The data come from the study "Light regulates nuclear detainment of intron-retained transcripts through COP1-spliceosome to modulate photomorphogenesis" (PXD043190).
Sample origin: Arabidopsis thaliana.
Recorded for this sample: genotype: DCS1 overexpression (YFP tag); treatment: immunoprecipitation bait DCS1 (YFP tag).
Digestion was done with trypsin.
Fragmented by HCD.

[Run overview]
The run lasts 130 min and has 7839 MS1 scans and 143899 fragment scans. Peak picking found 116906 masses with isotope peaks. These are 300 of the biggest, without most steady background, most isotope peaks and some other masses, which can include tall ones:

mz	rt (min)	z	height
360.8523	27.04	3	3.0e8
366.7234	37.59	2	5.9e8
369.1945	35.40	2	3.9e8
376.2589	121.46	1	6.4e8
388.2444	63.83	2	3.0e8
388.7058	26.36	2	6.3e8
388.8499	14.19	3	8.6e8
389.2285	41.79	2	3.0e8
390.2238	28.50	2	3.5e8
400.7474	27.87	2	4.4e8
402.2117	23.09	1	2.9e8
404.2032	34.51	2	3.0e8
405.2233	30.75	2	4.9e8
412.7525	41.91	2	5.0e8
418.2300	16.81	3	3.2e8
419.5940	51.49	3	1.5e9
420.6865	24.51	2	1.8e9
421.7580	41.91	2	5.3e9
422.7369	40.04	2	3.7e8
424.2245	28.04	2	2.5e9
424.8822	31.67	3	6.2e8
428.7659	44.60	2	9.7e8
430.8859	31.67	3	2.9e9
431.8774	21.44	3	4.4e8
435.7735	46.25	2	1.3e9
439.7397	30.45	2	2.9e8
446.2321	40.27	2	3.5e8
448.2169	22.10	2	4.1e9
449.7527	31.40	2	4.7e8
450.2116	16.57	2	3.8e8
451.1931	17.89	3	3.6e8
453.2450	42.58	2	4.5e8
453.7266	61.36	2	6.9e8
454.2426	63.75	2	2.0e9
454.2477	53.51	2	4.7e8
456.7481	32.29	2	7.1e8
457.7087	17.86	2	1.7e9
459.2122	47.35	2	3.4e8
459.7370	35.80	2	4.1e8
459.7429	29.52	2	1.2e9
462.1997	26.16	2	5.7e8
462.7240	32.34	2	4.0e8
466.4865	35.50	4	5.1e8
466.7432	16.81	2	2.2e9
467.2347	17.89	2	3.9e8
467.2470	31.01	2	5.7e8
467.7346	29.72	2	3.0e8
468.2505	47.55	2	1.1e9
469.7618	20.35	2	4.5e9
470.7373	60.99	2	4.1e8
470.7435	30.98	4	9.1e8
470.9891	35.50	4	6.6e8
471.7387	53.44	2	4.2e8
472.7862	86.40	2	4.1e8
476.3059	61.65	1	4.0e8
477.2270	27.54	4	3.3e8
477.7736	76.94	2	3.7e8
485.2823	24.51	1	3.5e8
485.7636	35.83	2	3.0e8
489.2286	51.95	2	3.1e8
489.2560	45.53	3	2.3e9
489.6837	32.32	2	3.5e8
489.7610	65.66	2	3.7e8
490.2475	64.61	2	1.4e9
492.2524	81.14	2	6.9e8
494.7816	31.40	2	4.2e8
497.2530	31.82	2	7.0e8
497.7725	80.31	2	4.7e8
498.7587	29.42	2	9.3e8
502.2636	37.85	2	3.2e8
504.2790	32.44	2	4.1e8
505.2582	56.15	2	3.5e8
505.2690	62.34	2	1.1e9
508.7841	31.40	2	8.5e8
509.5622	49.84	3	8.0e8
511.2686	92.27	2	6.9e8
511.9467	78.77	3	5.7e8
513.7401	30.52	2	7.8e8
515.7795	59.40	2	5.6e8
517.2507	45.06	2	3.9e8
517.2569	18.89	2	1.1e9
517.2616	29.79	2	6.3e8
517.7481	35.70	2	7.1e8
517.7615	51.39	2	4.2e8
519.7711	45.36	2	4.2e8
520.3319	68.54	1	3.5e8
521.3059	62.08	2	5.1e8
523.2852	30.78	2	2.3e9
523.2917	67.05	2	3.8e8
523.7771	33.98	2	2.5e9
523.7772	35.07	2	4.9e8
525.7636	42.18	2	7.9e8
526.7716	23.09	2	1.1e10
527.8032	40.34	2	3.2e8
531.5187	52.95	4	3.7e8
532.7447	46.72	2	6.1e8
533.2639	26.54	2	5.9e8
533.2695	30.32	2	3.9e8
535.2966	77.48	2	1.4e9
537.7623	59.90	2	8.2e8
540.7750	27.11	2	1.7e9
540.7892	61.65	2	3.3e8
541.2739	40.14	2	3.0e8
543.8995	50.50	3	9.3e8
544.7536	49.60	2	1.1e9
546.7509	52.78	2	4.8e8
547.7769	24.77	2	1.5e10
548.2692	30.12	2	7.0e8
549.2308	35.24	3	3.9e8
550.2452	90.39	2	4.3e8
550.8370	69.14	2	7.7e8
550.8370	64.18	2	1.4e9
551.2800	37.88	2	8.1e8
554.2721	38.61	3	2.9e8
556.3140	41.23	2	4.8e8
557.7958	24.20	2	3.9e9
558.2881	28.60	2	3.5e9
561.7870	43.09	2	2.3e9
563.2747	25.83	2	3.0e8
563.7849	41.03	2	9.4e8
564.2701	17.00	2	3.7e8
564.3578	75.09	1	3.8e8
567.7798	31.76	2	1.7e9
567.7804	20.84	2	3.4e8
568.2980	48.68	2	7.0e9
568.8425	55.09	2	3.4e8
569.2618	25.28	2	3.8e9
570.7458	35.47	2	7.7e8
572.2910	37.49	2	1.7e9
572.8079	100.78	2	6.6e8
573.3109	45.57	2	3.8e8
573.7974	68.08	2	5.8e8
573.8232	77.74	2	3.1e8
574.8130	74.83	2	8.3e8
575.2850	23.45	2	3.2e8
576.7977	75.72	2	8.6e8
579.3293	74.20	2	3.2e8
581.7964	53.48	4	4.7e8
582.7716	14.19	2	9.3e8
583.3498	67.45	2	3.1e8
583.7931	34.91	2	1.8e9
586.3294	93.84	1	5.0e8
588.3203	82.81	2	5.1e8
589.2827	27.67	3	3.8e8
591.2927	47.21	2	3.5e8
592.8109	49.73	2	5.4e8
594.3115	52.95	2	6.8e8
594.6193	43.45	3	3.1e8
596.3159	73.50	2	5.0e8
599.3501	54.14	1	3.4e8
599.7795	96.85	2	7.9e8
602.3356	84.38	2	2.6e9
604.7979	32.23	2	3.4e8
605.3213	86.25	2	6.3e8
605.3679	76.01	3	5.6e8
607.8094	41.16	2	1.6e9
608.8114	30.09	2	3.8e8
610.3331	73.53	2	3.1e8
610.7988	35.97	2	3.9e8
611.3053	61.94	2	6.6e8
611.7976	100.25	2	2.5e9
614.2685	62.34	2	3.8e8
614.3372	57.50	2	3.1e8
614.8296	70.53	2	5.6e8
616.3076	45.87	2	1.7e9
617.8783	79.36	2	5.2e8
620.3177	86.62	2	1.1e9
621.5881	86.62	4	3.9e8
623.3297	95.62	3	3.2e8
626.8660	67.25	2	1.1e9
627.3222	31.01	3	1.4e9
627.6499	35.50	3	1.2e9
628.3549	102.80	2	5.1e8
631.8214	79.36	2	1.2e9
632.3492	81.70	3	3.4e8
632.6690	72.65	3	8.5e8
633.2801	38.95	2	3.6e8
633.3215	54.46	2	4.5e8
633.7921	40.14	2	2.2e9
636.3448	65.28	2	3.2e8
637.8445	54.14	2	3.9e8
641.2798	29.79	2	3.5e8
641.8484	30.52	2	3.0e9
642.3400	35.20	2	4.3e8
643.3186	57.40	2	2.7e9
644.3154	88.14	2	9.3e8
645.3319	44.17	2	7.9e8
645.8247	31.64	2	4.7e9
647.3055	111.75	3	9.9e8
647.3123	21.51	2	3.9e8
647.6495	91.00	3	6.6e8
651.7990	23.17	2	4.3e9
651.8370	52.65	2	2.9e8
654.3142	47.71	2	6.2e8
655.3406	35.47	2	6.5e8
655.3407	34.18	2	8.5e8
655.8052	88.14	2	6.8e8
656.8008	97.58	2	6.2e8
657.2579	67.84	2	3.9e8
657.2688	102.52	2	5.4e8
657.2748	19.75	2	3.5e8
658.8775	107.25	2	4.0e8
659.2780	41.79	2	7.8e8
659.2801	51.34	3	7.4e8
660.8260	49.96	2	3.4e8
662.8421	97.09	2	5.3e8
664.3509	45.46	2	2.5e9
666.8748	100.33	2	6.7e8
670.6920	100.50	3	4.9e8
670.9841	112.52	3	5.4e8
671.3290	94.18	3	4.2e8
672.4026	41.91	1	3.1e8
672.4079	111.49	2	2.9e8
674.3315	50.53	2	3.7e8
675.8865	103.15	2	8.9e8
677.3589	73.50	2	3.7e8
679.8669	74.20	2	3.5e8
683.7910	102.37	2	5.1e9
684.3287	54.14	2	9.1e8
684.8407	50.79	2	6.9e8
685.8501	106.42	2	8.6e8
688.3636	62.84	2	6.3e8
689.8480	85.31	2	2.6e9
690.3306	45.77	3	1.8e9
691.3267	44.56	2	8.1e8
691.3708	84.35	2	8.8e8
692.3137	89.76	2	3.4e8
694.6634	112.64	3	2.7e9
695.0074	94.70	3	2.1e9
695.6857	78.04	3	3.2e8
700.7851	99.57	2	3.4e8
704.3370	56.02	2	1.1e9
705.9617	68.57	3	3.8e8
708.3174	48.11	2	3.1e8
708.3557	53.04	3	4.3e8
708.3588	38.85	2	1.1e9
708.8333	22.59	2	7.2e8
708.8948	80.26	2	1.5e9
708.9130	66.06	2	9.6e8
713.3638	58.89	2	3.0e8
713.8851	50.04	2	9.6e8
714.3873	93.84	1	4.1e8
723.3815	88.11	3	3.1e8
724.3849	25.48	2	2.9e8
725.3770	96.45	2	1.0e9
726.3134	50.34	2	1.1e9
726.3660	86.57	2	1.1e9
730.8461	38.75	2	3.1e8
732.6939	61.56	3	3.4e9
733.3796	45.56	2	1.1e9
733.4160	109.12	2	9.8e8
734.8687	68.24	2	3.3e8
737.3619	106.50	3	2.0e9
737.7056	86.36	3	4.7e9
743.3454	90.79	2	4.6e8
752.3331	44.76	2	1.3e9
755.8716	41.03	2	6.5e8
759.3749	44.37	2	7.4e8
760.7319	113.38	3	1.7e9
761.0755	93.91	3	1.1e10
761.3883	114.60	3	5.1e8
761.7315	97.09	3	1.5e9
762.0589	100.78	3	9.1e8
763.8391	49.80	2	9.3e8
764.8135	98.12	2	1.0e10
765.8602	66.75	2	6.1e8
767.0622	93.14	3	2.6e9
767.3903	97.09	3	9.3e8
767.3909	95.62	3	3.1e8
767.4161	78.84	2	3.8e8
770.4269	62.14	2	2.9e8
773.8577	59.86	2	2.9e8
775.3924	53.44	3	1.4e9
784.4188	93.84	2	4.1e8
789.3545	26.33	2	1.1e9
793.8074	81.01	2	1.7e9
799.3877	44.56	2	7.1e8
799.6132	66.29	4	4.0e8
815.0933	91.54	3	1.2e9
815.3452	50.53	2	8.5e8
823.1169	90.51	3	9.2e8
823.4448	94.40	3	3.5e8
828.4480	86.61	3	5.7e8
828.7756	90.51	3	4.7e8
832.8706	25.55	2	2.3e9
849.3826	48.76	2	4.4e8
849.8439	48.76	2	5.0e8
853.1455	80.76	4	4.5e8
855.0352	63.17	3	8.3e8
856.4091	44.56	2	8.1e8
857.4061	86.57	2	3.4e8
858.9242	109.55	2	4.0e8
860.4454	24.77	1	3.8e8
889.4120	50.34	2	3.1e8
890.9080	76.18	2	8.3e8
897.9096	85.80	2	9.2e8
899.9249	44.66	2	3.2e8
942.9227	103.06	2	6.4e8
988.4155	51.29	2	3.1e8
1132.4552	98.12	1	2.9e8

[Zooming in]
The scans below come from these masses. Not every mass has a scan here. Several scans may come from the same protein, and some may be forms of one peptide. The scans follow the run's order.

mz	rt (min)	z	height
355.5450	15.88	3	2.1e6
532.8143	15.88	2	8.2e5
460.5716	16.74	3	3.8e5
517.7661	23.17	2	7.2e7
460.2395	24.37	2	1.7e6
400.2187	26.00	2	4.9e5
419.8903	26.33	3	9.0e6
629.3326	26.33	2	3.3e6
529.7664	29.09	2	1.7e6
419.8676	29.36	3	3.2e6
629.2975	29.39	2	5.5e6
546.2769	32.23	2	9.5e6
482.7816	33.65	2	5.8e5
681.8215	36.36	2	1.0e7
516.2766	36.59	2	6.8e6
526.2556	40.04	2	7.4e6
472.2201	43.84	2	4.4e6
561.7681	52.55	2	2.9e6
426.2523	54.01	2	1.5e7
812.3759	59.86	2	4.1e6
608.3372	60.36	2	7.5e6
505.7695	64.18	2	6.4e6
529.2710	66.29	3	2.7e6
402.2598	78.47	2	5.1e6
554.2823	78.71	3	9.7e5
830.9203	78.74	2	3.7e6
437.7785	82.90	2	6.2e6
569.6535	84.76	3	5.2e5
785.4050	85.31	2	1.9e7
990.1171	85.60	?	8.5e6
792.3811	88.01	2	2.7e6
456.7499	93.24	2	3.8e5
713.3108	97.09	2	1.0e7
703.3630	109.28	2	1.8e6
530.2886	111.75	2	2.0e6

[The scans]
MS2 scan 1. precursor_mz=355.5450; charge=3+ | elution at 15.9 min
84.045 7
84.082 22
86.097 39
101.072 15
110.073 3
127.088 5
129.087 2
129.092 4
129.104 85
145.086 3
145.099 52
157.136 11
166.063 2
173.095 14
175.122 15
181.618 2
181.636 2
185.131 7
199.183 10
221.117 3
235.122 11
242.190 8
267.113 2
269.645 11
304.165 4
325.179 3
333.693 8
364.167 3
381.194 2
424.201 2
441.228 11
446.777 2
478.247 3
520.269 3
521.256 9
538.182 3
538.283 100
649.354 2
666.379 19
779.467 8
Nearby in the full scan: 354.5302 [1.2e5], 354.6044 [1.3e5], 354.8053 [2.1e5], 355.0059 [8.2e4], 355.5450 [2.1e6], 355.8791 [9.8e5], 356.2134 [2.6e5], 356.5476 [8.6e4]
Ions assigned: {"y1+": 175.122, "y2+": 304.165, "y3+": 441.228, "y3++": 221.117, "y4+": 538.283, "y4++": 269.645, "y5+": 666.379, "y5++": 333.693, "y6+": 779.467, "y7++": 446.777, "b2+": 173.095, "y3-NH3+": 424.201, "y4-H2O+": 520.269, "y4-NH3+": 521.256, "y5-NH3+": 649.354, "y5-NH3++": 325.179, "a2+": 145.099, "int AL-CO": 157.136, "int AL": 185.131, "int PH": 235.122, "int LK": 242.190, "int HE": 267.113, "int PHE": 364.167, "immonium E-H2O": 84.045, "immonium K-NH3": 84.082, "immonium L/I": 86.097, "immonium H": 110.073}
Best candidate: TALLKPHER (near certain)
Protein: Serine hydroxymethyltransferase 1, mitochondrial (SHM1, Q9SZJ5) (or a close relative)

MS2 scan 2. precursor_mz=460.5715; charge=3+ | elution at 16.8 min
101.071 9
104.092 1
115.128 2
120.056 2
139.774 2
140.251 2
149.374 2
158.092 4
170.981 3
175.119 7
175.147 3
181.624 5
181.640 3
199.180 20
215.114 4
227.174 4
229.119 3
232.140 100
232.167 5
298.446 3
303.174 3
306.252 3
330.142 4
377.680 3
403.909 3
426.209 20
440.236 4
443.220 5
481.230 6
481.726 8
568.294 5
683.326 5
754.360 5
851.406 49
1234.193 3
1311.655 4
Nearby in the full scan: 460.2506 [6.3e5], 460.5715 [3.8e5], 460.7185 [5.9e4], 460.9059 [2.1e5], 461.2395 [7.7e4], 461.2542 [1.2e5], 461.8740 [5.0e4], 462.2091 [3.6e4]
Ions assigned: {"y1+": 175.119, "y2+": 303.174, "y3+": 440.236, "y4+": 568.294, "y5+": 683.326, "y6+": 754.360, "y6++": 377.680, "y7+": 851.406, "y7++": 426.209, "b2+": 227.174, "y1-NH3+": 158.092, "y8-H2O++": 481.230, "y8-NH3++": 481.726, "a2+": 199.180, "immonium Q": 101.071}
Best candidate: ILSSQPADQHQR (near certain)
Protein: hypothetical protein (AXX17_At5g05620, A0A384L334)

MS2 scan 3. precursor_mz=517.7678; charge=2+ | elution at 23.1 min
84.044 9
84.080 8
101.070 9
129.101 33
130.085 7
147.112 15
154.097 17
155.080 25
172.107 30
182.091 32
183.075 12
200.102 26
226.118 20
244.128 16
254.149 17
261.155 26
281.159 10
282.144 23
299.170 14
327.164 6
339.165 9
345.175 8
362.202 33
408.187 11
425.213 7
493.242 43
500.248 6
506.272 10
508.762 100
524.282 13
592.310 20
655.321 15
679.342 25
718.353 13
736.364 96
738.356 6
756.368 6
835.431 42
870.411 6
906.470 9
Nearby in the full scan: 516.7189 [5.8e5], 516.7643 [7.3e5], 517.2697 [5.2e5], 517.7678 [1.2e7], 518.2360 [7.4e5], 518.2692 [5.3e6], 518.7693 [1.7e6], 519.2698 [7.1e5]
Ions assigned: {"y1+": 147.112, "y2+": 261.155, "y3+": 362.202, "y4+": 493.242, "y5+": 592.310, "y6+": 679.342, "y7+": 736.364, "y8+": 835.431, "y9+": 906.470, "b2+": 200.102, "b3+": 299.170, "y1-H2O+": 129.101, "y1-NH3+": 130.085, "y2-NH3+": 244.128, "y3-NH3+": 345.175, "y7-H2O+": 718.353, "b2-H2O+": 182.091, "b2-NH3+": 183.075, "b3-H2O+": 281.159, "b3-NH3+": 282.144, "b4-NH3+": 339.165, "b5-H2O+": 425.213, "b6-H2O+": 524.282, "b7-H2O+": 655.321, "b8-H2O+": 756.368, "b9-H2O+": 870.411, "a1+": 101.070, "a2+": 172.107, "precursor-H2O++": 508.762, "immonium Q-NH3": 84.044, "immonium K-NH3": 84.080}
Best candidate: QAVGSVMTNK (near certain)
Protein: Serine hydroxymethyltransferase 1, mitochondrial (SHM1, Q9SZJ5) (or a close relative)

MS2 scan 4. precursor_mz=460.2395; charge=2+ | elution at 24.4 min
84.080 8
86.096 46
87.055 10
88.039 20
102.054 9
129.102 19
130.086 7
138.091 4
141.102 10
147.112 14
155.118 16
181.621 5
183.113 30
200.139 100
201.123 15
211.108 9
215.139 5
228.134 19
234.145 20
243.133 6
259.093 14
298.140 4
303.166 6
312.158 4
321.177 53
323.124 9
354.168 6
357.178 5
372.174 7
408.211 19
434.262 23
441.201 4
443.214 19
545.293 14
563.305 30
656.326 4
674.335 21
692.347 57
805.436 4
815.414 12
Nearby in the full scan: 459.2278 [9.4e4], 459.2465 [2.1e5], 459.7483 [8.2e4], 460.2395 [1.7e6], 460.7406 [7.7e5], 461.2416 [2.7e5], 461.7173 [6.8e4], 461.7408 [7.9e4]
Ions assigned: {"y1+": 147.112, "y2+": 234.145, "y3+": 321.177, "y4+": 434.262, "y5+": 563.305, "y6+": 692.347, "y7+": 805.436, "b2+": 228.134, "b3+": 357.178, "y1-H2O+": 129.102, "y1-NH3+": 130.086, "y3-H2O+": 303.166, "y5-H2O+": 545.293, "y6-H2O+": 674.335, "b2-NH3+": 211.108, "a1+": 87.055, "a2+": 200.139, "int IS-H2O": 183.113, "int IS": 201.123, "int LE-CO": 215.139, "int LE": 243.133, "int EE": 259.093, "int LEE-H2O": 354.168, "int LEE": 372.174, "immonium K-NH3": 84.080, "immonium L/I": 86.096, "immonium E": 102.054}
Best candidate: NLEEISSK (near certain)
Protein: MA3 DOMAIN-CONTAINING TRANSLATION REGULATORY FACTOR 3 (MRF3, Q8W4Q4)

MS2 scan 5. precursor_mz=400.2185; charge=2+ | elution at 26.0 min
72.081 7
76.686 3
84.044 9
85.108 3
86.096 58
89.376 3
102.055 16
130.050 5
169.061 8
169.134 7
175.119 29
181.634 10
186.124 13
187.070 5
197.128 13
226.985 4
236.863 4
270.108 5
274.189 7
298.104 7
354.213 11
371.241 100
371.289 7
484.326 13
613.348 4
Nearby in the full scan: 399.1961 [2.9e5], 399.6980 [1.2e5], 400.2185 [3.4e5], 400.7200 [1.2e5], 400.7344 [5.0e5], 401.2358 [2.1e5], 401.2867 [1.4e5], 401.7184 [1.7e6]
Ions assigned: {"y1+": 175.119, "y2+": 274.189, "y3+": 371.241, "y4+": 484.326, "b2+": 187.070, "y3-NH3+": 354.213, "b2-H2O+": 169.061, "b3-H2O+": 298.104, "a1+": 102.055, "int PV-CO": 169.134, "int PV": 197.128, "immonium V": 72.081, "immonium E-H2O": 84.044, "immonium L/I": 86.096}
Best candidate: EGEIPVR (near certain)
Protein: Aspartokinase 1, chloroplastic (AK1, Q9LYU8)

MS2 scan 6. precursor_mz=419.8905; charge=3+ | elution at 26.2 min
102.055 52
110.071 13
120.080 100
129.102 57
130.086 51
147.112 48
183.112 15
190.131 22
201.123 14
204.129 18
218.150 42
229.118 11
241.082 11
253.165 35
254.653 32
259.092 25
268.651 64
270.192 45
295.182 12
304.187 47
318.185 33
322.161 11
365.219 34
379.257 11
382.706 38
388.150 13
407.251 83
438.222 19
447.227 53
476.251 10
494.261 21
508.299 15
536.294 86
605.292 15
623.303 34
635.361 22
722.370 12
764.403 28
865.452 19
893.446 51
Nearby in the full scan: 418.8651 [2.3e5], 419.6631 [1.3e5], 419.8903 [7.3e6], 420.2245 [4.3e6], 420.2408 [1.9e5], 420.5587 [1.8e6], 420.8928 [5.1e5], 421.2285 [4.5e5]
Ions assigned: {"y1+": 147.112, "y2+": 218.150, "y3+": 365.219, "y3++": 183.112, "y4+": 494.261, "y5+": 623.303, "y6+": 722.370, "b2+": 270.192, "b3+": 407.251, "b3++": 204.129, "b4+": 536.294, "b4++": 268.651, "b5+": 635.361, "b5++": 318.185, "b6+": 764.403, "b6++": 382.706, "b7+": 893.446, "b7++": 447.227, "y1-H2O+": 129.102, "y1-NH3+": 130.086, "y2-NH3+": 201.123, "y4-H2O+": 476.251, "y5-H2O+": 605.292, "b2-NH3+": 253.165, "b7-H2O++": 438.222, "a3+": 379.257, "a4+": 508.299, "a7+": 865.452, "int EV": 229.118, "int EE-H2O": 241.082, "int EE": 259.092, "immonium E": 102.055, "immonium H": 110.071, "immonium F": 120.080}
Best candidate: LRHEVEEFAK (near certain)
Protein: Serine hydroxymethyltransferase 1, mitochondrial (SHM1, Q9SZJ5)

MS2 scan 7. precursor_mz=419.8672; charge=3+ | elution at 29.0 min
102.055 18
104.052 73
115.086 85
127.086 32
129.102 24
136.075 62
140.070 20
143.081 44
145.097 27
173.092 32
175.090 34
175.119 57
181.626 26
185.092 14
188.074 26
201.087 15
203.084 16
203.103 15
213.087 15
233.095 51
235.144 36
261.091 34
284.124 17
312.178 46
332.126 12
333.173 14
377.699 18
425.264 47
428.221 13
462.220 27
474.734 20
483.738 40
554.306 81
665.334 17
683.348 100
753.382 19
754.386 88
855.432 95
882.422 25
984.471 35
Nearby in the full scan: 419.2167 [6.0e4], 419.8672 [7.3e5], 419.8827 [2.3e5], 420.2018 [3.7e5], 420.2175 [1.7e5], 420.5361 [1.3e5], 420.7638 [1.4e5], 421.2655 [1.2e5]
Ions assigned: {"y1+": 175.119, "y2+": 312.178, "y3+": 425.264, "y4+": 554.306, "y5+": 683.348, "y6+": 754.386, "y6++": 377.699, "y7+": 855.432, "y7++": 428.221, "y8+": 984.471, "b2+": 143.081, "y5-H2O+": 665.334, "y5-H2O++": 333.173, "y8-H2O++": 483.738, "a2+": 115.086, "int TA-CO": 145.097, "int TA": 173.092, "int AM-CO": 175.090, "int AE": 201.087, "int AM": 203.084, "int ME-CO": 233.095, "int ME": 261.091, "int AME": 332.126, "immonium E": 102.055, "immonium M": 104.052}
Best candidate: AAMETAEELHR (near certain)
Protein: hypothetical protein (At1g13690, A0A178WKP3)

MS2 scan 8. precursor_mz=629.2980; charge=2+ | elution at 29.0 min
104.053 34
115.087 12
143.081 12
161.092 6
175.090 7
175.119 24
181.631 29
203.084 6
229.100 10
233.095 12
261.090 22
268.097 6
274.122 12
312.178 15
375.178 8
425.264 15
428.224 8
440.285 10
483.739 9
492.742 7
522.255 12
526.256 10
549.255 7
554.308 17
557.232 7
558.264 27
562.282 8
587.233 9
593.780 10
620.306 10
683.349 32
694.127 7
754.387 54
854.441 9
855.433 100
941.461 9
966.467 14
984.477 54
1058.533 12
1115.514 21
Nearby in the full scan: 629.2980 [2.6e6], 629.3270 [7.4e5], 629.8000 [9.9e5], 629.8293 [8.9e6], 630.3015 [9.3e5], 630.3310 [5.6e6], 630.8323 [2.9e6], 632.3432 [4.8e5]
The same neutral mass as scan 7, in a different charge state and at about the same time. Recurring here: that scan's y2+, y3+, y4+, y5+, y6+, y7+, y7++ and y8+.
Ions assigned: {"y1+": 175.119, "y2+": 312.178, "y3+": 425.264, "y4+": 554.308, "y5+": 683.349, "y6+": 754.387, "y7+": 855.433, "y7++": 428.224, "y8+": 984.477, "y8++": 492.742, "y9+": 1115.514, "y9++": 558.264, "y10++": 593.780, "b2+": 143.081, "b3+": 274.122, "y8-H2O+": 966.467, "y8-H2O++": 483.739, "y9-H2O++": 549.255, "a2+": 115.087, "int AM-CO": 175.090, "int AM": 203.084, "int ME-CO": 233.095, "int ME": 261.090, "immonium M": 104.053}
Best candidate: AAMETAEELHR (near certain)
Protein: hypothetical protein (At1g13690, A0A178WKP3)

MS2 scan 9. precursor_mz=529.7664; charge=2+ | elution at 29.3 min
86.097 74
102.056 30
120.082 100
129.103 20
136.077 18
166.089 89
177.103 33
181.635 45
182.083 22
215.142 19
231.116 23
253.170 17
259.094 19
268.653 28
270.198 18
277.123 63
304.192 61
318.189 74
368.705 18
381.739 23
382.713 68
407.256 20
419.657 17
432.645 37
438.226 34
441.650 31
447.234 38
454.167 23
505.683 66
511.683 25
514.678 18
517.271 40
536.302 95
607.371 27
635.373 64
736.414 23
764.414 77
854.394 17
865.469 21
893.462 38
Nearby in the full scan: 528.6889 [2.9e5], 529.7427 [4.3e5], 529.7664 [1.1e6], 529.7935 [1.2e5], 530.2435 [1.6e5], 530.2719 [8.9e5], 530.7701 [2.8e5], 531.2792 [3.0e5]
Compared with scan 6, this peptide measures about 199.13 Da lighter. Shared peaks include scan 6's b4+, b4++, b5+, b5++, b6+, b6++, b7+ and b7++. Shifted by that mass: that scan's y3+ to 166.089 (y1+ here).
Ions assigned: {"y1+": 166.089, "b2+": 270.198, "b3+": 407.256, "b4+": 536.302, "b4++": 268.653, "b5+": 635.373, "b5++": 318.189, "b6+": 764.414, "b6++": 382.713, "b7+": 893.462, "b7++": 447.234, "y2-H2O+": 277.123, "b2-NH3+": 253.170, "b7-H2O++": 438.226, "a7+": 865.469, "immonium L/I": 86.097, "immonium E": 102.056, "immonium F": 120.082}
Best candidate: LRHEVEEF (near certain)
Protein: Serine hydroxymethyltransferase 1, mitochondrial (SHM1, Q9SZJ5)

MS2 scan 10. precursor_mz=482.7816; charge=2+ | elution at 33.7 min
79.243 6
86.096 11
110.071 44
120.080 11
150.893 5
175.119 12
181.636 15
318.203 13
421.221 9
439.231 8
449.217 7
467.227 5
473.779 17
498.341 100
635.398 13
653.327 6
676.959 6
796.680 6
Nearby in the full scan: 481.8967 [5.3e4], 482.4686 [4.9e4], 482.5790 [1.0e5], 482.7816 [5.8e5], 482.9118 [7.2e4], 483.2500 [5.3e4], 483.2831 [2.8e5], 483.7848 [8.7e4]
Ions assigned: {"y1+": 175.119, "y4+": 498.341, "y5+": 635.398, "y5++": 318.203, "b4+": 467.227, "b4-H2O+": 449.217, "a4+": 439.231, "precursor-H2O++": 473.779, "immonium L/I": 86.096, "immonium H": 110.071}
Best candidate: ESLHPILR (very likely)
Protein: Guanine nucleotide exchange factor SPIKE 1 (SPK1, Q8SAB7)

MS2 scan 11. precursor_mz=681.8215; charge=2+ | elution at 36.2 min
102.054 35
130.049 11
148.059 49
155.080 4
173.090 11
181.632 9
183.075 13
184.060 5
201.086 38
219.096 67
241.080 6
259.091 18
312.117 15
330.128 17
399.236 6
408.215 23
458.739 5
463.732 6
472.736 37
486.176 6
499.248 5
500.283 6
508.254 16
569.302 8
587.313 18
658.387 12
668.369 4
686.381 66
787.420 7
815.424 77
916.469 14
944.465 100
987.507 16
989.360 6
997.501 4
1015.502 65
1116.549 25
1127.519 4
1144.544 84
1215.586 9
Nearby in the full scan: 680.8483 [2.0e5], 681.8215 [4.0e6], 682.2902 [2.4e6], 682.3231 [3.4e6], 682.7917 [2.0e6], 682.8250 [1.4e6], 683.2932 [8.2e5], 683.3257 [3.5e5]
Ions assigned: {"y1+": 148.059, "y2+": 219.096, "b3+": 399.236, "b4+": 500.283, "b5+": 587.313, "b6+": 686.381, "b7+": 815.424, "b7++": 408.215, "b8+": 944.465, "b8++": 472.736, "b9+": 1015.502, "b9++": 508.254, "b10+": 1144.544, "b11+": 1215.586, "y1-H2O+": 130.049, "y2-H2O+": 201.086, "y3-H2O+": 330.128, "b5-H2O+": 569.302, "b6-H2O+": 668.369, "b8-H2O++": 463.732, "b9-H2O+": 997.501, "b9-H2O++": 499.248, "b10-NH3+": 1127.519, "a6+": 658.387, "a8+": 916.469, "a9+": 987.507, "a10+": 1116.549, "int EE-H2O": 241.080, "int EE": 259.091, "immonium E": 102.054}
Best candidate: RIETSVEEAEAE (near certain)
Protein: At2g26500 (At2g26500, O48717)

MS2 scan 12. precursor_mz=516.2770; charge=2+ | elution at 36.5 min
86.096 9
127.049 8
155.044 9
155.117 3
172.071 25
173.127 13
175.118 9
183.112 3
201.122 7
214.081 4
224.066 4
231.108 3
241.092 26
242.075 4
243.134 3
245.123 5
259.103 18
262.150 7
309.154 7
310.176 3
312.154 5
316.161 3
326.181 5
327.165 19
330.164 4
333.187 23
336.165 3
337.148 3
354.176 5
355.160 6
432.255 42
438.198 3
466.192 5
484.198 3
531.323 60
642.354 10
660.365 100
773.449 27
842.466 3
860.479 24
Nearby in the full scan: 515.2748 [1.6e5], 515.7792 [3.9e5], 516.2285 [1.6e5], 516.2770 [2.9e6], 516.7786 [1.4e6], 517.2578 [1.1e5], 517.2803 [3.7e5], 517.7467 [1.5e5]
Ions assigned: {"y1+": 175.118, "y2+": 262.150, "y3+": 333.187, "y4+": 432.255, "y5+": 531.323, "y6+": 660.365, "y7+": 773.449, "y8+": 860.479, "b2+": 172.071, "b3+": 259.103, "y2-NH3+": 245.123, "y3-NH3+": 316.161, "y6-H2O+": 642.354, "y8-H2O+": 842.466, "b2-NH3+": 155.044, "b3-H2O+": 241.092, "b3-NH3+": 242.075, "b4-H2O+": 354.176, "b4-NH3+": 355.160, "b5-NH3+": 484.198, "a3+": 231.108, "int SL-CO": 173.127, "int SL-H2O": 183.112, "int SL": 201.122, "int LE": 243.134, "int SLE-H2O": 312.154, "int SLE": 330.164, "immonium L/I": 86.096}
Best candidate: GNSLEVVASR (near certain)
Protein: Protein DJ-1 homolog B (DJ1B, Q9MAH3)

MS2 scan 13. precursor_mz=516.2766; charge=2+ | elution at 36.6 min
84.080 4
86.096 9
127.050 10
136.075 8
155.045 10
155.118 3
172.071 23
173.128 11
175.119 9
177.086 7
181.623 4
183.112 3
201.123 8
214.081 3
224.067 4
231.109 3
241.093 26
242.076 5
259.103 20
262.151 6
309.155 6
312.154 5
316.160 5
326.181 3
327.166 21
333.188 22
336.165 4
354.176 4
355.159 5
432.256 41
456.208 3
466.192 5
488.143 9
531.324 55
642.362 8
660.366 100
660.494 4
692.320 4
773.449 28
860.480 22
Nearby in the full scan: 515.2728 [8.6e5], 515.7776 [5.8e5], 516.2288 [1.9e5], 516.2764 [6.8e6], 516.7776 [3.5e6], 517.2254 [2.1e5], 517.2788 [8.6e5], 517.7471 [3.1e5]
Same precursor as scan 12 and at about the same time. The peaks in common include that scan's y1+, y2+, y3+, y4+, y5+, y6+, y7+ and y8+.
Ions assigned: {"y1+": 175.119, "y2+": 262.151, "y3+": 333.188, "y4+": 432.256, "y5+": 531.324, "y6+": 660.366, "y7+": 773.449, "y8+": 860.480, "b2+": 172.071, "b3+": 259.103, "y3-NH3+": 316.160, "y6-H2O+": 642.362, "b2-NH3+": 155.045, "b3-H2O+": 241.093, "b3-NH3+": 242.076, "b4-H2O+": 354.176, "b4-NH3+": 355.159, "a3+": 231.109, "int SL-CO": 173.128, "int SL-H2O": 183.112, "int SL": 201.123, "immonium L/I": 86.096}
Best candidate: GNSLEVVASR (near certain)
Protein: Protein DJ-1 homolog B (DJ1B, Q9MAH3)

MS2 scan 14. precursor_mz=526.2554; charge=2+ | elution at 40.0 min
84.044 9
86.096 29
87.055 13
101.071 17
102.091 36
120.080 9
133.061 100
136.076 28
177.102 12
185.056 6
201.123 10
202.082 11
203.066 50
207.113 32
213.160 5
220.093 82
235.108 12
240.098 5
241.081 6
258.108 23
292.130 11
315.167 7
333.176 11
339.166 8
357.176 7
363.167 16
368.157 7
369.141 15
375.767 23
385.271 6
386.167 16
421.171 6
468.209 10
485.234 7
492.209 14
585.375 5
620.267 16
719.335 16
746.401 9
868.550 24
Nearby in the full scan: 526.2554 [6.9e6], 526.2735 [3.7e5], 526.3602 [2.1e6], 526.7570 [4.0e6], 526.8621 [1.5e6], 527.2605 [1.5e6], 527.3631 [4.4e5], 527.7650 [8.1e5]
Ions assigned: {"y1+": 133.061, "y2+": 220.093, "y3+": 333.176, "b2+": 235.108, "b3+": 363.167, "b4+": 492.209, "b5+": 620.267, "b6+": 719.335, "y2-H2O+": 202.082, "y2-NH3+": 203.066, "y3-H2O+": 315.167, "a2+": 207.113, "int LS": 201.123, "int VL": 213.160, "int QE-H2O": 240.098, "int QE": 258.108, "int YQ": 292.130, "int EQV-H2O": 339.166, "int EQV": 357.176, "int QEQ-H2O": 368.157, "int QEQ": 386.167, "int YQE": 421.171, "int QEQV": 485.234, "immonium E-H2O": 84.044, "immonium L/I": 86.096, "immonium N": 87.055, "immonium Q": 101.071, "immonium Y": 136.076}
Best candidate: AYQEQVLSN (near certain)
Protein: Serine hydroxymethyltransferase 1, mitochondrial (SHM1, Q9SZJ5)

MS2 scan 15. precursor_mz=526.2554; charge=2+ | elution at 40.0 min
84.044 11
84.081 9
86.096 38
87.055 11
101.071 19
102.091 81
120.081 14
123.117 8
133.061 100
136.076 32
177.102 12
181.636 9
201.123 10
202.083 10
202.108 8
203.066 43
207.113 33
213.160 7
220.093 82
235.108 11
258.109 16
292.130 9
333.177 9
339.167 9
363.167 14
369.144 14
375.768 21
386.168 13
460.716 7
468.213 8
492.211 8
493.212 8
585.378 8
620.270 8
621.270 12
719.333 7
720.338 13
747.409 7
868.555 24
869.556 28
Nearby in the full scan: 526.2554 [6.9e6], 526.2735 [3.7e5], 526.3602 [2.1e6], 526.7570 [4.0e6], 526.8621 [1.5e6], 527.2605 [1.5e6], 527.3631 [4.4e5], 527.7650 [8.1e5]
The same precursor as scan 14 and at about the same time. The peaks in common include that scan's b2+, b3+, b4+, b5+, b6+, y1+, y2+ and y3+.
Ions assigned: {"y1+": 133.061, "y2+": 220.093, "y3+": 333.177, "b2+": 235.108, "b3+": 363.167, "b4+": 492.211, "b5+": 620.270, "b6+": 719.333, "y2-H2O+": 202.083, "y2-NH3+": 203.066, "a2+": 207.113, "int LS": 201.123, "int VL": 213.160, "int QE": 258.109, "int YQ": 292.130, "int QEQ": 386.168, "immonium E-H2O": 84.044, "immonium L/I": 86.096, "immonium N": 87.055, "immonium Q": 101.071, "immonium Y": 136.076}
Best candidate: AYQEQVLSN (near certain)
Protein: Serine hydroxymethyltransferase 1, mitochondrial (SHM1, Q9SZJ5)

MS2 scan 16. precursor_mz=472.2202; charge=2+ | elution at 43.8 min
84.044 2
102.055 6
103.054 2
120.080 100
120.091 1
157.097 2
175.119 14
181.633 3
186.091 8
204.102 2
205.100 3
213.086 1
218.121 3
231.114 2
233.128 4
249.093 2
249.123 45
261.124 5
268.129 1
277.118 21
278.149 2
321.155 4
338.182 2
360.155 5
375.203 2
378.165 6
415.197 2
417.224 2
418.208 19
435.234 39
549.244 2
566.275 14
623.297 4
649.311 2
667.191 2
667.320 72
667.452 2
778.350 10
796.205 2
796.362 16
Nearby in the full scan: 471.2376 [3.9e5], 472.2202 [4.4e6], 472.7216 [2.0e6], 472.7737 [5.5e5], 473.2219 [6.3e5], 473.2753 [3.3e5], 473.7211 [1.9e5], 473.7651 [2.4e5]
Ions assigned: {"y1+": 175.119, "y2+": 338.182, "y3+": 435.234, "y4+": 566.275, "y5+": 667.320, "y6+": 796.362, "b2+": 277.118, "b3+": 378.165, "y2-NH3+": 321.155, "y3-H2O+": 417.224, "y3-NH3+": 418.208, "y4-NH3+": 549.244, "y5-H2O+": 649.311, "y6-H2O+": 778.350, "b3-H2O+": 360.155, "a2+": 249.123, "int PY-CO": 233.128, "int PY": 261.124, "immonium E-H2O": 84.044, "immonium E": 102.055, "immonium F": 120.080}
Best candidate: FETMPYR (near certain)
Protein: Serine hydroxymethyltransferase 1, mitochondrial (SHM1, Q9SZJ5) (or a close relative)

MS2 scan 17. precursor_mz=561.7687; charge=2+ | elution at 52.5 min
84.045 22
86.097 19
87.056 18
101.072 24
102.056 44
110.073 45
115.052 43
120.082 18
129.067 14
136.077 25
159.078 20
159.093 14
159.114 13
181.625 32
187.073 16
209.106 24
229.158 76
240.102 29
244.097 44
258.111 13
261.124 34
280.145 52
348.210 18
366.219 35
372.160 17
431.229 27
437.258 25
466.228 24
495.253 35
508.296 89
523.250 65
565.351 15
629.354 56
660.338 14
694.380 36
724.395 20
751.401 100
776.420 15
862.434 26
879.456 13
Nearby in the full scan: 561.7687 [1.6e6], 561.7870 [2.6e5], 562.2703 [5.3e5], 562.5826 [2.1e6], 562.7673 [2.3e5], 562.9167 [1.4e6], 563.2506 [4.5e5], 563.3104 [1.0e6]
Ions assigned: {"y2+": 229.158, "y3+": 366.219, "y4+": 437.258, "y5+": 508.296, "y6+": 694.380, "y7+": 751.401, "y8+": 879.456, "b2+": 115.052, "b3+": 244.097, "b4+": 372.160, "y3-H2O+": 348.210, "y8-NH3+": 862.434, "a2+": 87.056, "int GE-CO": 159.078, "int GE": 187.073, "int AH": 209.106, "int EQ-H2O": 240.102, "int EQ": 258.111, "int AAH": 280.145, "int WAAH": 466.228, "immonium E-H2O": 84.045, "immonium L/I": 86.097, "immonium Q": 101.072, "immonium E": 102.056, "immonium H": 110.073, "immonium W": 159.093}
Best candidate: GGEQGWAAHPL (near certain)
Protein: hypothetical protein (At1g13690, A0A178WKP3)

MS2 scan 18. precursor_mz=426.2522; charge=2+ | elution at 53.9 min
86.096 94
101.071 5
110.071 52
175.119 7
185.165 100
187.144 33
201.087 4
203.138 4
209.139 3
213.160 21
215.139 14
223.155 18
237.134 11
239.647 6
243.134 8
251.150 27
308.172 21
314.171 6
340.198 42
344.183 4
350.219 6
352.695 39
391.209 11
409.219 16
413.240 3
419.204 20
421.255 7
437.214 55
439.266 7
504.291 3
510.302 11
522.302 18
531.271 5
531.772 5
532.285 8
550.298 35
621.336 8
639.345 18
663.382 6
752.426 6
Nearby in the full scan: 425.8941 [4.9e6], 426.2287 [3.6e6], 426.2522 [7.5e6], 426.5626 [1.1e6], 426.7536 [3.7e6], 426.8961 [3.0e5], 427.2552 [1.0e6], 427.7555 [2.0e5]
Ions assigned: {"y2+": 203.138, "y3+": 340.198, "y4+": 439.266, "y5+": 510.302, "y6+": 639.345, "y7+": 752.426, "b2+": 213.160, "b4+": 413.240, "y4-H2O+": 421.255, "y6-H2O+": 621.336, "a2+": 185.165, "int EA": 201.087, "int VH-CO": 209.139, "int LE-CO": 215.139, "int HI-CO": 223.155, "int VH": 237.134, "int LE": 243.134, "int HI": 251.150, "int AVH": 308.172, "int LEA": 314.171, "int VHI": 350.219, "int EAVH": 437.214, "immonium L/I": 86.096, "immonium H": 110.071}
Best candidate: VLEAVHIA (near certain)
Protein: Serine hydroxymethyltransferase 1, mitochondrial (SHM1, Q9SZJ5)

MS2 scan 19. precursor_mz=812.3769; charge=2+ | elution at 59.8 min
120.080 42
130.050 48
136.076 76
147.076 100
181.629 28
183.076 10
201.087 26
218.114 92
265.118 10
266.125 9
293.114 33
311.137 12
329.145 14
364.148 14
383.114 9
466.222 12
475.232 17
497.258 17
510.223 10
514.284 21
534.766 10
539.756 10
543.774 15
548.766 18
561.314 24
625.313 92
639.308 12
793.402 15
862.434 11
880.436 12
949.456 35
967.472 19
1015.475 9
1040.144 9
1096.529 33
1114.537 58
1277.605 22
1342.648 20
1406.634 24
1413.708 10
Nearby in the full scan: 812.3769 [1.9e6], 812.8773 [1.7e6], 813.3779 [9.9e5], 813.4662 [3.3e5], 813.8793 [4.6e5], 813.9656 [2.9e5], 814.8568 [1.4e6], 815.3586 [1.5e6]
Ions assigned: {"y1+": 147.076, "y2+": 218.114, "y4+": 510.223, "b4+": 497.258, "b5+": 625.313, "b7+": 793.402, "b8+": 880.436, "b9+": 967.472, "b10+": 1114.537, "b11+": 1277.605, "b11++": 639.308, "b12+": 1406.634, "y1-NH3+": 130.050, "y2-NH3+": 201.087, "y3-H2O+": 329.145, "b5-CH4SO+": 561.314, "b8-H2O+": 862.434, "b9-H2O+": 949.456, "b9-H2O++": 475.232, "b10-H2O+": 1096.529, "b10-H2O++": 548.766, "b12-CH4SO+": 1342.648, "int YE-CO": 265.118, "int HQ": 266.125, "int YE": 293.114, "int FY": 311.137, "int YEA": 364.148, "immonium F": 120.080, "immonium Y": 136.076}
Best candidate: VM(ox)IHQPASSFYEAQ (very likely) / VMIH(ox)QPASSFYEAQ (long shot)
Protein: Chloroplastic ATP-dependent Clp protease proteolytic subunit 1 (clpP1, P56772)

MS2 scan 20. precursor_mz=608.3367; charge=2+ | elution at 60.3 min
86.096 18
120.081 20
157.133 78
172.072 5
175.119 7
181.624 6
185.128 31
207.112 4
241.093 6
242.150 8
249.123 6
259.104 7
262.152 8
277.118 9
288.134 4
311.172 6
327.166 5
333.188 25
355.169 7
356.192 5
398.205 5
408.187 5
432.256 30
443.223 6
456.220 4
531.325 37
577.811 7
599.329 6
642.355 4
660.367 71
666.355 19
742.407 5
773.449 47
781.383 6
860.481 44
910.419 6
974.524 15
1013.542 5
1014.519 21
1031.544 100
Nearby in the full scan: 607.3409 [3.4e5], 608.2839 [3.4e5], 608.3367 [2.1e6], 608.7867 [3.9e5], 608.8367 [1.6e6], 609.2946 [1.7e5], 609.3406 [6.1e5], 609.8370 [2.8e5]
Relative to scan 12, this peptide measures about 184.12 Da heavier. The peaks in common include scan 12's y1+, y2+, y3+, y4+, y5+, y6+, y7+ and y8+. Moved by the same mass: scan 12's b2+ to 356.192 (b4+ here), b3+ to 443.223 (b5+ here).
Ions assigned: {"y1+": 175.119, "y2+": 262.152, "y3+": 333.188, "y4+": 432.256, "y5+": 531.325, "y6+": 660.367, "y7+": 773.449, "y8+": 860.481, "y9+": 974.524, "y10+": 1031.544, "b2+": 185.128, "b3+": 242.150, "b4+": 356.192, "b5+": 443.223, "y6-H2O+": 642.355, "y10-H2O+": 1013.542, "y10-NH3+": 1014.519, "a2+": 157.133, "precursor-H2O++": 599.329, "int GN": 172.072, "int GNS-H2O": 241.093, "int GNS": 259.104, "immonium L/I": 86.096}
Best candidate: ALGNSLEVVASR (near certain)
Protein: Protein DJ-1 homolog B (DJ1B, Q9MAH3)

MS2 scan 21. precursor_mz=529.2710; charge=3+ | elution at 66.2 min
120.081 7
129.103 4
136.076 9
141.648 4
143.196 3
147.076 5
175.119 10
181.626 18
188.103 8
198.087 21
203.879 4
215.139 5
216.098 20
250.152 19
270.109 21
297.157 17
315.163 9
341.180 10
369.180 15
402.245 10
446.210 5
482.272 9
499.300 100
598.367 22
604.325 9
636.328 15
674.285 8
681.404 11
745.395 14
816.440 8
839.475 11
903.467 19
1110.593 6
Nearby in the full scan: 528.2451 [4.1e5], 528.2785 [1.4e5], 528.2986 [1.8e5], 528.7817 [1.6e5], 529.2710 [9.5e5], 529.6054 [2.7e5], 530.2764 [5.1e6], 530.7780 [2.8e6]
Ions assigned: {"y1+": 175.119, "y4+": 402.245, "y5+": 499.300, "y5++": 250.152, "y6+": 598.367, "y7+": 745.395, "y8+": 816.440, "y9+": 903.467, "y13++": 636.328, "b2+": 216.098, "b3+": 315.163, "y5-NH3+": 482.272, "y7-CH4SO+": 681.404, "y9-CH4SO+": 839.475, "y12-CH4SO+": 1110.593, "y13-CH4SO++": 604.325, "b2-H2O+": 198.087, "b3-H2O+": 297.157, "a2+": 188.103, "int PGD": 270.109}
Best candidate: NTVPGDVSAM(ox)VPGGIR (near certain)
Protein: Serine hydroxymethyltransferase 1, mitochondrial (SHM1, Q9SZJ5) (or a close relative)

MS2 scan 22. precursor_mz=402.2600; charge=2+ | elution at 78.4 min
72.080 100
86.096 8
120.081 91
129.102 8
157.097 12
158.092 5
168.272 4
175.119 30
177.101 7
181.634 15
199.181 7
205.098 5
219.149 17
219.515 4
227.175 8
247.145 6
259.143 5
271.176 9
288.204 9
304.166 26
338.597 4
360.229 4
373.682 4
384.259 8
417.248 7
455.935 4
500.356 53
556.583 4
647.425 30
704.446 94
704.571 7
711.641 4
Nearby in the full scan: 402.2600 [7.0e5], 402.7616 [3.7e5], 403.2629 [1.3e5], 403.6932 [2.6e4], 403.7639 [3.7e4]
Ions assigned: {"y1+": 175.119, "y2+": 288.204, "y4+": 500.356, "y5+": 647.425, "y6+": 704.446, "b2+": 157.097, "b3+": 304.166, "y1-NH3+": 158.092, "y2-NH3+": 271.176, "y3-NH3+": 384.259, "a2+": 129.102, "int GF-CO": 177.101, "int LL-CO": 199.181, "int GF": 205.098, "int FV-CO": 219.149, "int LL": 227.175, "int FV": 247.145, "int FVL": 360.229, "int GFVL": 417.248, "immonium V": 72.080, "immonium L/I": 86.096, "immonium F": 120.081}
Best candidate: VGFVLLR (near certain)
Protein: At2g26500 (At2g26500, O48717)

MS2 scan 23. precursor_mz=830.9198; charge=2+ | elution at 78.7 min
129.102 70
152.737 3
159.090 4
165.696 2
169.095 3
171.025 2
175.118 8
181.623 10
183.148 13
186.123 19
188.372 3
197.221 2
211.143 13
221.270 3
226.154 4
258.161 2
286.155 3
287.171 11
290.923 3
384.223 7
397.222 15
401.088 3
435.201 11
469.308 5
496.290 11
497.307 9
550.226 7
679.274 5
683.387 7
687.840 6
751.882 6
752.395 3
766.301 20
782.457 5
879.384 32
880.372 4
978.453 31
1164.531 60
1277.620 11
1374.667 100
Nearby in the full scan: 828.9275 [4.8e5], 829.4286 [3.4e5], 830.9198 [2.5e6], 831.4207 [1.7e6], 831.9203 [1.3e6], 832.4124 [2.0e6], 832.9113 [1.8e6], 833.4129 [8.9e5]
Ions assigned: {"y1+": 175.118, "y3+": 435.201, "y4+": 550.226, "y5+": 679.274, "y6+": 766.301, "y7+": 879.384, "y8+": 978.453, "y9+": 1164.531, "y10+": 1277.620, "y11+": 1374.667, "y11++": 687.840, "y12++": 751.882, "b3+": 287.171, "b4+": 384.223, "b5+": 497.307, "b6+": 683.387, "b7+": 782.457, "int PI-CO": 183.148, "int GK": 186.123, "int PI": 211.143, "int KP": 226.154, "int WV-CO": 258.161, "int WV": 286.155, "int PIW": 397.222, "int PIWV": 496.290, "immonium W": 159.090}
Best candidate: TGKPIWVISEDMER (near certain)
Protein: Chloroplastic ATP-dependent Clp protease proteolytic subunit 1 (clpP1, P56772)

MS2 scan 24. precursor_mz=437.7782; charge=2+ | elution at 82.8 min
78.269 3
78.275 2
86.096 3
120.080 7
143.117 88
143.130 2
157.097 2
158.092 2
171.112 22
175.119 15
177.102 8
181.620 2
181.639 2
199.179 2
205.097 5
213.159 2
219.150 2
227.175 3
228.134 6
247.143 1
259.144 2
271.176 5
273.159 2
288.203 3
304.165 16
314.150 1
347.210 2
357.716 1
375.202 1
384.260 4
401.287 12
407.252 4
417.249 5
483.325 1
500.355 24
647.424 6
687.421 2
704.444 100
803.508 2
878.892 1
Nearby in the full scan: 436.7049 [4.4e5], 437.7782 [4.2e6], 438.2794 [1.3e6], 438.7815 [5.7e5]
Relative to scan 22, this peptide measures about 71.04 Da heavier. Recurring here: that scan's y1+, y2+, y4+, y5+ and y6+. Shifted by that mass: that scan's b2+ to 228.134 (b3+ here), b3+ to 375.202 (b4+ here).
Ions assigned: {"y1+": 175.119, "y2+": 288.203, "y3+": 401.287, "y4+": 500.355, "y5+": 647.424, "y6+": 704.444, "y7+": 803.508, "b2+": 171.112, "b3+": 228.134, "b4+": 375.202, "y1-NH3+": 158.092, "y2-NH3+": 271.176, "y3-NH3+": 384.260, "y4-NH3+": 483.325, "y6-NH3+": 687.421, "a2+": 143.117, "a4+": 347.210, "int VG": 157.097, "int GF-CO": 177.102, "int LL-CO": 199.179, "int GF": 205.097, "int VL": 213.159, "int FV-CO": 219.150, "int LL": 227.175, "int FV": 247.143, "int VGF": 304.165, "int GFVL": 417.249, "immonium L/I": 86.096, "immonium F": 120.080}
Best candidate: AVGFVLLR (near certain)
Protein: At2g26500 (At2g26500, O48717)

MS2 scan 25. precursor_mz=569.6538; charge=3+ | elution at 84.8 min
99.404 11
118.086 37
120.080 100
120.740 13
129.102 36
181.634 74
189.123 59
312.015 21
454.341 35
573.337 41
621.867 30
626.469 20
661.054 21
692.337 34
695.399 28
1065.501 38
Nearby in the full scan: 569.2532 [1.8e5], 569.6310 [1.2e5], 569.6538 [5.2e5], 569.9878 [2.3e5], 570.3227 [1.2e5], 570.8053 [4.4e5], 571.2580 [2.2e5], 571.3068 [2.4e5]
Ions assigned: {"y1+": 118.086, "y2+": 189.123, "b4+": 454.341, "b11++": 573.337, "b12++": 621.867, "b13++": 695.399, "immonium F": 120.080}
Best candidate: KVLIPVAHGTEPFEAV (very likely)
Protein: Protein DJ-1 homolog B (DJ1B, Q9MAH3)

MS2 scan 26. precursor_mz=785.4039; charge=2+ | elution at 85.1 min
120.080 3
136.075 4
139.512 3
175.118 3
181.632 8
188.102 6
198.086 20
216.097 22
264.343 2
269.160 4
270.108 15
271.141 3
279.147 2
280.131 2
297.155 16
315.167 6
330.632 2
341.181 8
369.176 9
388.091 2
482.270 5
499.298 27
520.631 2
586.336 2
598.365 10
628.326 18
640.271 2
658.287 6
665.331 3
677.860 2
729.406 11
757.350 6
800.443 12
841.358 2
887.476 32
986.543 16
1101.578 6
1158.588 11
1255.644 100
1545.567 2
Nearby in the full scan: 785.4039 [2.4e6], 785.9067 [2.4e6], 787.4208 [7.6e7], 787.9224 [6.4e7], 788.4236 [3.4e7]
Against scan 21, the neutral mass is about 16.00 Da lighter. Shared peaks include that scan's b2+, b3+, y1+, y5+ and y6+. Shifted by that mass, divided by the ion's charge: scan 21's y7+ to 729.406, y8+ to 800.443, y9+ to 887.476, y13++ to 628.326.
Ions assigned: {"y1+": 175.118, "y5+": 499.298, "y6+": 598.365, "y7+": 729.406, "y8+": 800.443, "y9+": 887.476, "y10+": 986.543, "y11+": 1101.578, "y12+": 1158.588, "y13+": 1255.644, "y13++": 628.326, "y14++": 677.860, "b2+": 216.097, "b3+": 315.167, "y5-NH3+": 482.270, "b2-H2O+": 198.086, "b3-H2O+": 297.155, "a2+": 188.102, "int PGD": 270.108, "int VPGD": 369.176}
Best candidate: NTVPGDVSAMVPGGIR (near certain)
Protein: Serine hydroxymethyltransferase 1, mitochondrial (SHM1, Q9SZJ5) (or a close relative)

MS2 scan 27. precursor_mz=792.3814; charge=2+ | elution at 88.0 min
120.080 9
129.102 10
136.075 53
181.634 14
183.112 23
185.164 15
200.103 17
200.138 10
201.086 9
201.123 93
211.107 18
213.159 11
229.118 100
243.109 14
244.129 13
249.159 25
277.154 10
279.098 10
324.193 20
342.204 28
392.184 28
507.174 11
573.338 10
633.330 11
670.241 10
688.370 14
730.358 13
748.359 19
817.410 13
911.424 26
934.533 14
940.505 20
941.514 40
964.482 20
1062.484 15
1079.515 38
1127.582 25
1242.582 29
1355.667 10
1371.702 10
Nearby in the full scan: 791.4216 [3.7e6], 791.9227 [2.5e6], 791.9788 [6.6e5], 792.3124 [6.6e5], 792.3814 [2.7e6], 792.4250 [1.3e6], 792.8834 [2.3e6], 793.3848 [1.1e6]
Ions assigned: {"y5+": 573.338, "y6+": 688.370, "y7+": 817.410, "y8+": 964.482, "y9+": 1079.515, "y10+": 1242.582, "y11+": 1355.667, "b2+": 229.118, "b3+": 342.204, "y2-H2O+": 200.103, "y2-NH3+": 201.086, "y9-NH3+": 1062.484, "b2-H2O+": 211.107, "b3-H2O+": 324.193, "a2+": 201.123, "int VL": 213.159, "int NQ": 243.109, "int YD": 279.098, "int LYD": 392.184, "int DFED": 507.174, "immonium F": 120.080, "immonium Y": 136.075}
Best candidate: EVLYDFEDKINQA (near certain)
Protein: Serine hydroxymethyltransferase 1, mitochondrial (SHM1, Q9SZJ5)

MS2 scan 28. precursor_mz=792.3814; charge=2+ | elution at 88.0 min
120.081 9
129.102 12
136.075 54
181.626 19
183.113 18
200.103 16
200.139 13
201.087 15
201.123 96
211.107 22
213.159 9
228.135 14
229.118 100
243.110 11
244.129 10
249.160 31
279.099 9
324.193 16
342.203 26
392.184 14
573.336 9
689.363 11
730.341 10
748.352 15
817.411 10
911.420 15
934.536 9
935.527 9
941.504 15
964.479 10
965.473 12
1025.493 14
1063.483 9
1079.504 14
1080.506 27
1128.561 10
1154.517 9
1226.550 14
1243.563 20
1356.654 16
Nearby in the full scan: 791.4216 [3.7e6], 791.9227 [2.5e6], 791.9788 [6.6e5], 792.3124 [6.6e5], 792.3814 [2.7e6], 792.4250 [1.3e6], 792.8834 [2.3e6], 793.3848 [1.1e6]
The same precursor as scan 27 and at about the same time. Recurring here: that scan's b2+, b3+, y5+, y7+, y8+ and y9+.
Ions assigned: {"y5+": 573.336, "y7+": 817.411, "y8+": 964.479, "y9+": 1079.504, "b2+": 229.118, "b3+": 342.203, "y2-H2O+": 200.103, "y2-NH3+": 201.087, "b2-H2O+": 211.107, "b3-H2O+": 324.193, "a2+": 201.123, "int IN-CO": 200.139, "int VL": 213.159, "int IN": 228.135, "int NQ": 243.110, "int DK": 244.129, "int YD": 279.099, "int LYD": 392.184, "immonium F": 120.081, "immonium Y": 136.075}
Best candidate: EVLYDFEDKINQA (near certain)
Protein: Serine hydroxymethyltransferase 1, mitochondrial (SHM1, Q9SZJ5)

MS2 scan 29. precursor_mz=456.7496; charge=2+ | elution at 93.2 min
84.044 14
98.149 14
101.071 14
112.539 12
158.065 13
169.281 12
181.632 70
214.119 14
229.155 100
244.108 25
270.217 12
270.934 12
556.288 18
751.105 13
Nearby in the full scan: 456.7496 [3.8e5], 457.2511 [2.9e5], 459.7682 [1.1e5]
Ions assigned: {"y2+": 229.155, "b2+": 244.108, "b5+": 556.288, "int VN": 214.119, "immonium Q-NH3": 84.044, "immonium Q": 101.071}
Best candidate: WGVNVQPL (likely)
Protein: Serine hydroxymethyltransferase 1, mitochondrial (SHM1, Q9SZJ5) (or a close relative), if the peptide is right

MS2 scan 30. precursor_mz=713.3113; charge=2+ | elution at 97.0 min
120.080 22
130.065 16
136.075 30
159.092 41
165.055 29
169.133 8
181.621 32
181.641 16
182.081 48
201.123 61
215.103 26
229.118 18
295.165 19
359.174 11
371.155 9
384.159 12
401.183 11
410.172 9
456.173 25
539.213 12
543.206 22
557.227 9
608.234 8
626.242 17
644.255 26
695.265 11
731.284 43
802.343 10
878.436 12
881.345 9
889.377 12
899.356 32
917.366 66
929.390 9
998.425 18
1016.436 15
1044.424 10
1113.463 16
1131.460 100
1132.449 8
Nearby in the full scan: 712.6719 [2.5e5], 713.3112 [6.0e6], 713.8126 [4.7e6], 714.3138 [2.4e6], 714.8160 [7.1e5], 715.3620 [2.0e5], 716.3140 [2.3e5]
Ions assigned: {"y1+": 182.081, "y2+": 295.165, "b4+": 371.155, "b6+": 543.206, "b7+": 644.255, "b8+": 731.284, "b9+": 917.366, "b10+": 1016.436, "b11+": 1131.460, "b5-H2O+": 410.172, "b7-H2O+": 626.242, "b9-H2O+": 899.356, "b10-H2O+": 998.425, "b11-H2O+": 1113.463, "int DI-CO": 201.123, "int VD": 215.103, "int DI": 229.118, "int WVD": 401.183, "int PGEGD": 456.173, "immonium Y": 136.075, "immonium W": 159.092}
Best candidate: SPGEGDTSWVDIY (near certain)
Protein: Chloroplastic ATP-dependent Clp protease proteolytic subunit 1 (clpP1, P56772)

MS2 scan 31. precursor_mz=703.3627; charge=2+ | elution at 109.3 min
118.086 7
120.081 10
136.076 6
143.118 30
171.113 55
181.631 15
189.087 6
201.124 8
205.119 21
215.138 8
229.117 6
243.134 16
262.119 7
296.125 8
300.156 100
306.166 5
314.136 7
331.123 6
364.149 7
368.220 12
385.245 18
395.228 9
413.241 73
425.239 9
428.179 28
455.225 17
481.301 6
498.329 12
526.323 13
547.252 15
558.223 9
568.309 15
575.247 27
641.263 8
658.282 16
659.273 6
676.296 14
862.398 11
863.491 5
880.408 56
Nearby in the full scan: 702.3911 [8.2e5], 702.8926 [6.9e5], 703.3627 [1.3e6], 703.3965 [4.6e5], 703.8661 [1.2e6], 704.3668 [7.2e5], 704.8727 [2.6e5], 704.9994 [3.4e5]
Ions assigned: {"y1+": 118.086, "y2+": 205.119, "y3+": 306.166, "y8+": 880.408, "b2+": 171.113, "b3+": 300.156, "b4+": 413.241, "b5+": 526.323, "y8-H2O+": 862.398, "b4-H2O+": 395.228, "a2+": 143.118, "a4+": 385.245, "a5+": 498.329, "int TS": 189.087, "int LE-CO": 215.138, "int LE": 243.134, "int NF": 262.119, "int PSE-H2O": 296.125, "int PSE": 314.136, "int SEN": 331.123, "int PSEN": 428.179, "int PSENF": 575.247, "int PSENFT": 676.296, "immonium F": 120.081}
Best candidate: GLELIPSENFTSV (near certain)
Protein: Serine hydroxymethyltransferase 1, mitochondrial (SHM1, Q9SZJ5)

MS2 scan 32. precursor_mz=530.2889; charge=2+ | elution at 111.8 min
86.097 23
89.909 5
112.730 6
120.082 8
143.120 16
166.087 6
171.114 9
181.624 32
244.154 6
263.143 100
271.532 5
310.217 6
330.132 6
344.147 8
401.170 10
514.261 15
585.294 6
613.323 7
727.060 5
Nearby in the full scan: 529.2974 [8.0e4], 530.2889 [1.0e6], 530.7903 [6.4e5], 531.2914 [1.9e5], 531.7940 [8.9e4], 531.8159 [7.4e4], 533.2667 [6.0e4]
Ions assigned: {"y1+": 166.087, "y2+": 263.143, "b2+": 171.114, "b5+": 514.261, "b6+": 613.323, "a2+": 143.120, "int DDV": 330.132, "int IDD": 344.147, "immonium L/I": 86.097, "immonium F": 120.082}
Best candidate: AVIDDVLAPF (near certain)
Protein: MA3 DOMAIN-CONTAINING TRANSLATION REGULATORY FACTOR 3 (MRF3, Q8W4Q4)

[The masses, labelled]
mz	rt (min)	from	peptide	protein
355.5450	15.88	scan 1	TALLKPHER	SHM1 (or a close relative)
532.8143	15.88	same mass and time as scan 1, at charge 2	TALLKPHER	SHM1 (or a close relative)
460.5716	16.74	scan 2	ILSSQPADQHQR	hypothetical protein (A0A384L334)
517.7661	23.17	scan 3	QAVGSVMTNK	SHM1 (or a close relative)
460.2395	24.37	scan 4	NLEEISSK	MRF3
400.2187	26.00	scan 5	EGEIPVR	AK1
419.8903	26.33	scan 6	LRHEVEEFAK	SHM1
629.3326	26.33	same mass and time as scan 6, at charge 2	LRHEVEEFAK	SHM1
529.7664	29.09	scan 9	LRHEVEEF	SHM1
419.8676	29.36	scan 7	AAMETAEELHR	hypothetical protein (A0A178WKP3)
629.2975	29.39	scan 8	AAMETAEELHR	hypothetical protein (A0A178WKP3)
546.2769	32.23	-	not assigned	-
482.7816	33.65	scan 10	ESLHPILR	SPK1
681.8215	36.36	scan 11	RIETSVEEAEAE	At2g26500 (O48717)
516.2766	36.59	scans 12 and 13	GNSLEVVASR	DJ1B
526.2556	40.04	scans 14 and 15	AYQEQVLSN	SHM1
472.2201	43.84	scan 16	FETMPYR	SHM1 (or a close relative)
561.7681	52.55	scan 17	GGEQGWAAHPL	hypothetical protein (A0A178WKP3)
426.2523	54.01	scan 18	VLEAVHIA	SHM1
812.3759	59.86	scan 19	VM(ox)IHQPASSFYEAQ (site uncertain)	clpP1
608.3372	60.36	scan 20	ALGNSLEVVASR	DJ1B
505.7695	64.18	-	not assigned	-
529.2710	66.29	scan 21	NTVPGDVSAM(ox)VPGGIR	SHM1 (or a close relative)
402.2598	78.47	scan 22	VGFVLLR	At2g26500 (O48717)
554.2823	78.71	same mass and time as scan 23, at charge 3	TGKPIWVISEDMER	clpP1
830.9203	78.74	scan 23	TGKPIWVISEDMER	clpP1
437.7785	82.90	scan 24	AVGFVLLR	At2g26500 (O48717)
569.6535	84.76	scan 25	KVLIPVAHGTEPFEAV	DJ1B
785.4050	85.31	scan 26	NTVPGDVSAMVPGGIR	SHM1 (or a close relative)
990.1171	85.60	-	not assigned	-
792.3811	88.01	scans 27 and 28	EVLYDFEDKINQA	SHM1
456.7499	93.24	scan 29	WGVNVQPL (uncertain)	SHM1 (or a close relative), if the peptide is right
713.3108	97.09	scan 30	SPGEGDTSWVDIY	clpP1
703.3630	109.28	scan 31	GLELIPSENFTSV	SHM1
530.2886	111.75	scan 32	AVIDDVLAPF	MRF3

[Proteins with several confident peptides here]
- Scans 1, 3, 6, 9, 14, 15, 16, 18, 21, 26, 27, 28 and 31: 10 peptides of Serine hydroxymethyltransferase 1, mitochondrial (SHM1, Q9SZJ5). These scans cover residues 76-88, 92-101, 158-166, 196-202, 311-323, 354-362, 404-411, 415-430 and 492-501 of its 517 residues. 4 of the peptides could also come from a close relative. Scan 29 may belong here too.
- Scans 4 and 32: 2 peptides of MA3 DOMAIN-CONTAINING TRANSLATION REGULATORY FACTOR 3 (MRF3, Q8W4Q4). These scans cover residues 519-536 of its 702 residues.
- Scans 7, 8 and 17: 2 peptides of hypothetical protein (At1g13690, A0A178WKP3). These scans cover residues 96-106 and 132-142 of its 177 residues.
- Scans 11, 22 and 24: 3 peptides of At2g26500 (At2g26500, O48717). These scans cover residues 107-125 of its 125 residues.
- Scans 12, 13, 20 and 25: 3 peptides of Protein DJ-1 homolog B (DJ1B, Q9MAH3). These scans cover residues 54-69 and 291-302 of its 438 residues.
- Scans 19, 23 and 30: 3 peptides of Chloroplastic ATP-dependent Clp protease proteolytic subunit 1 (clpP1, P56772). These scans cover residues 12-24, 123-136 and 162-175 of its 196 residues.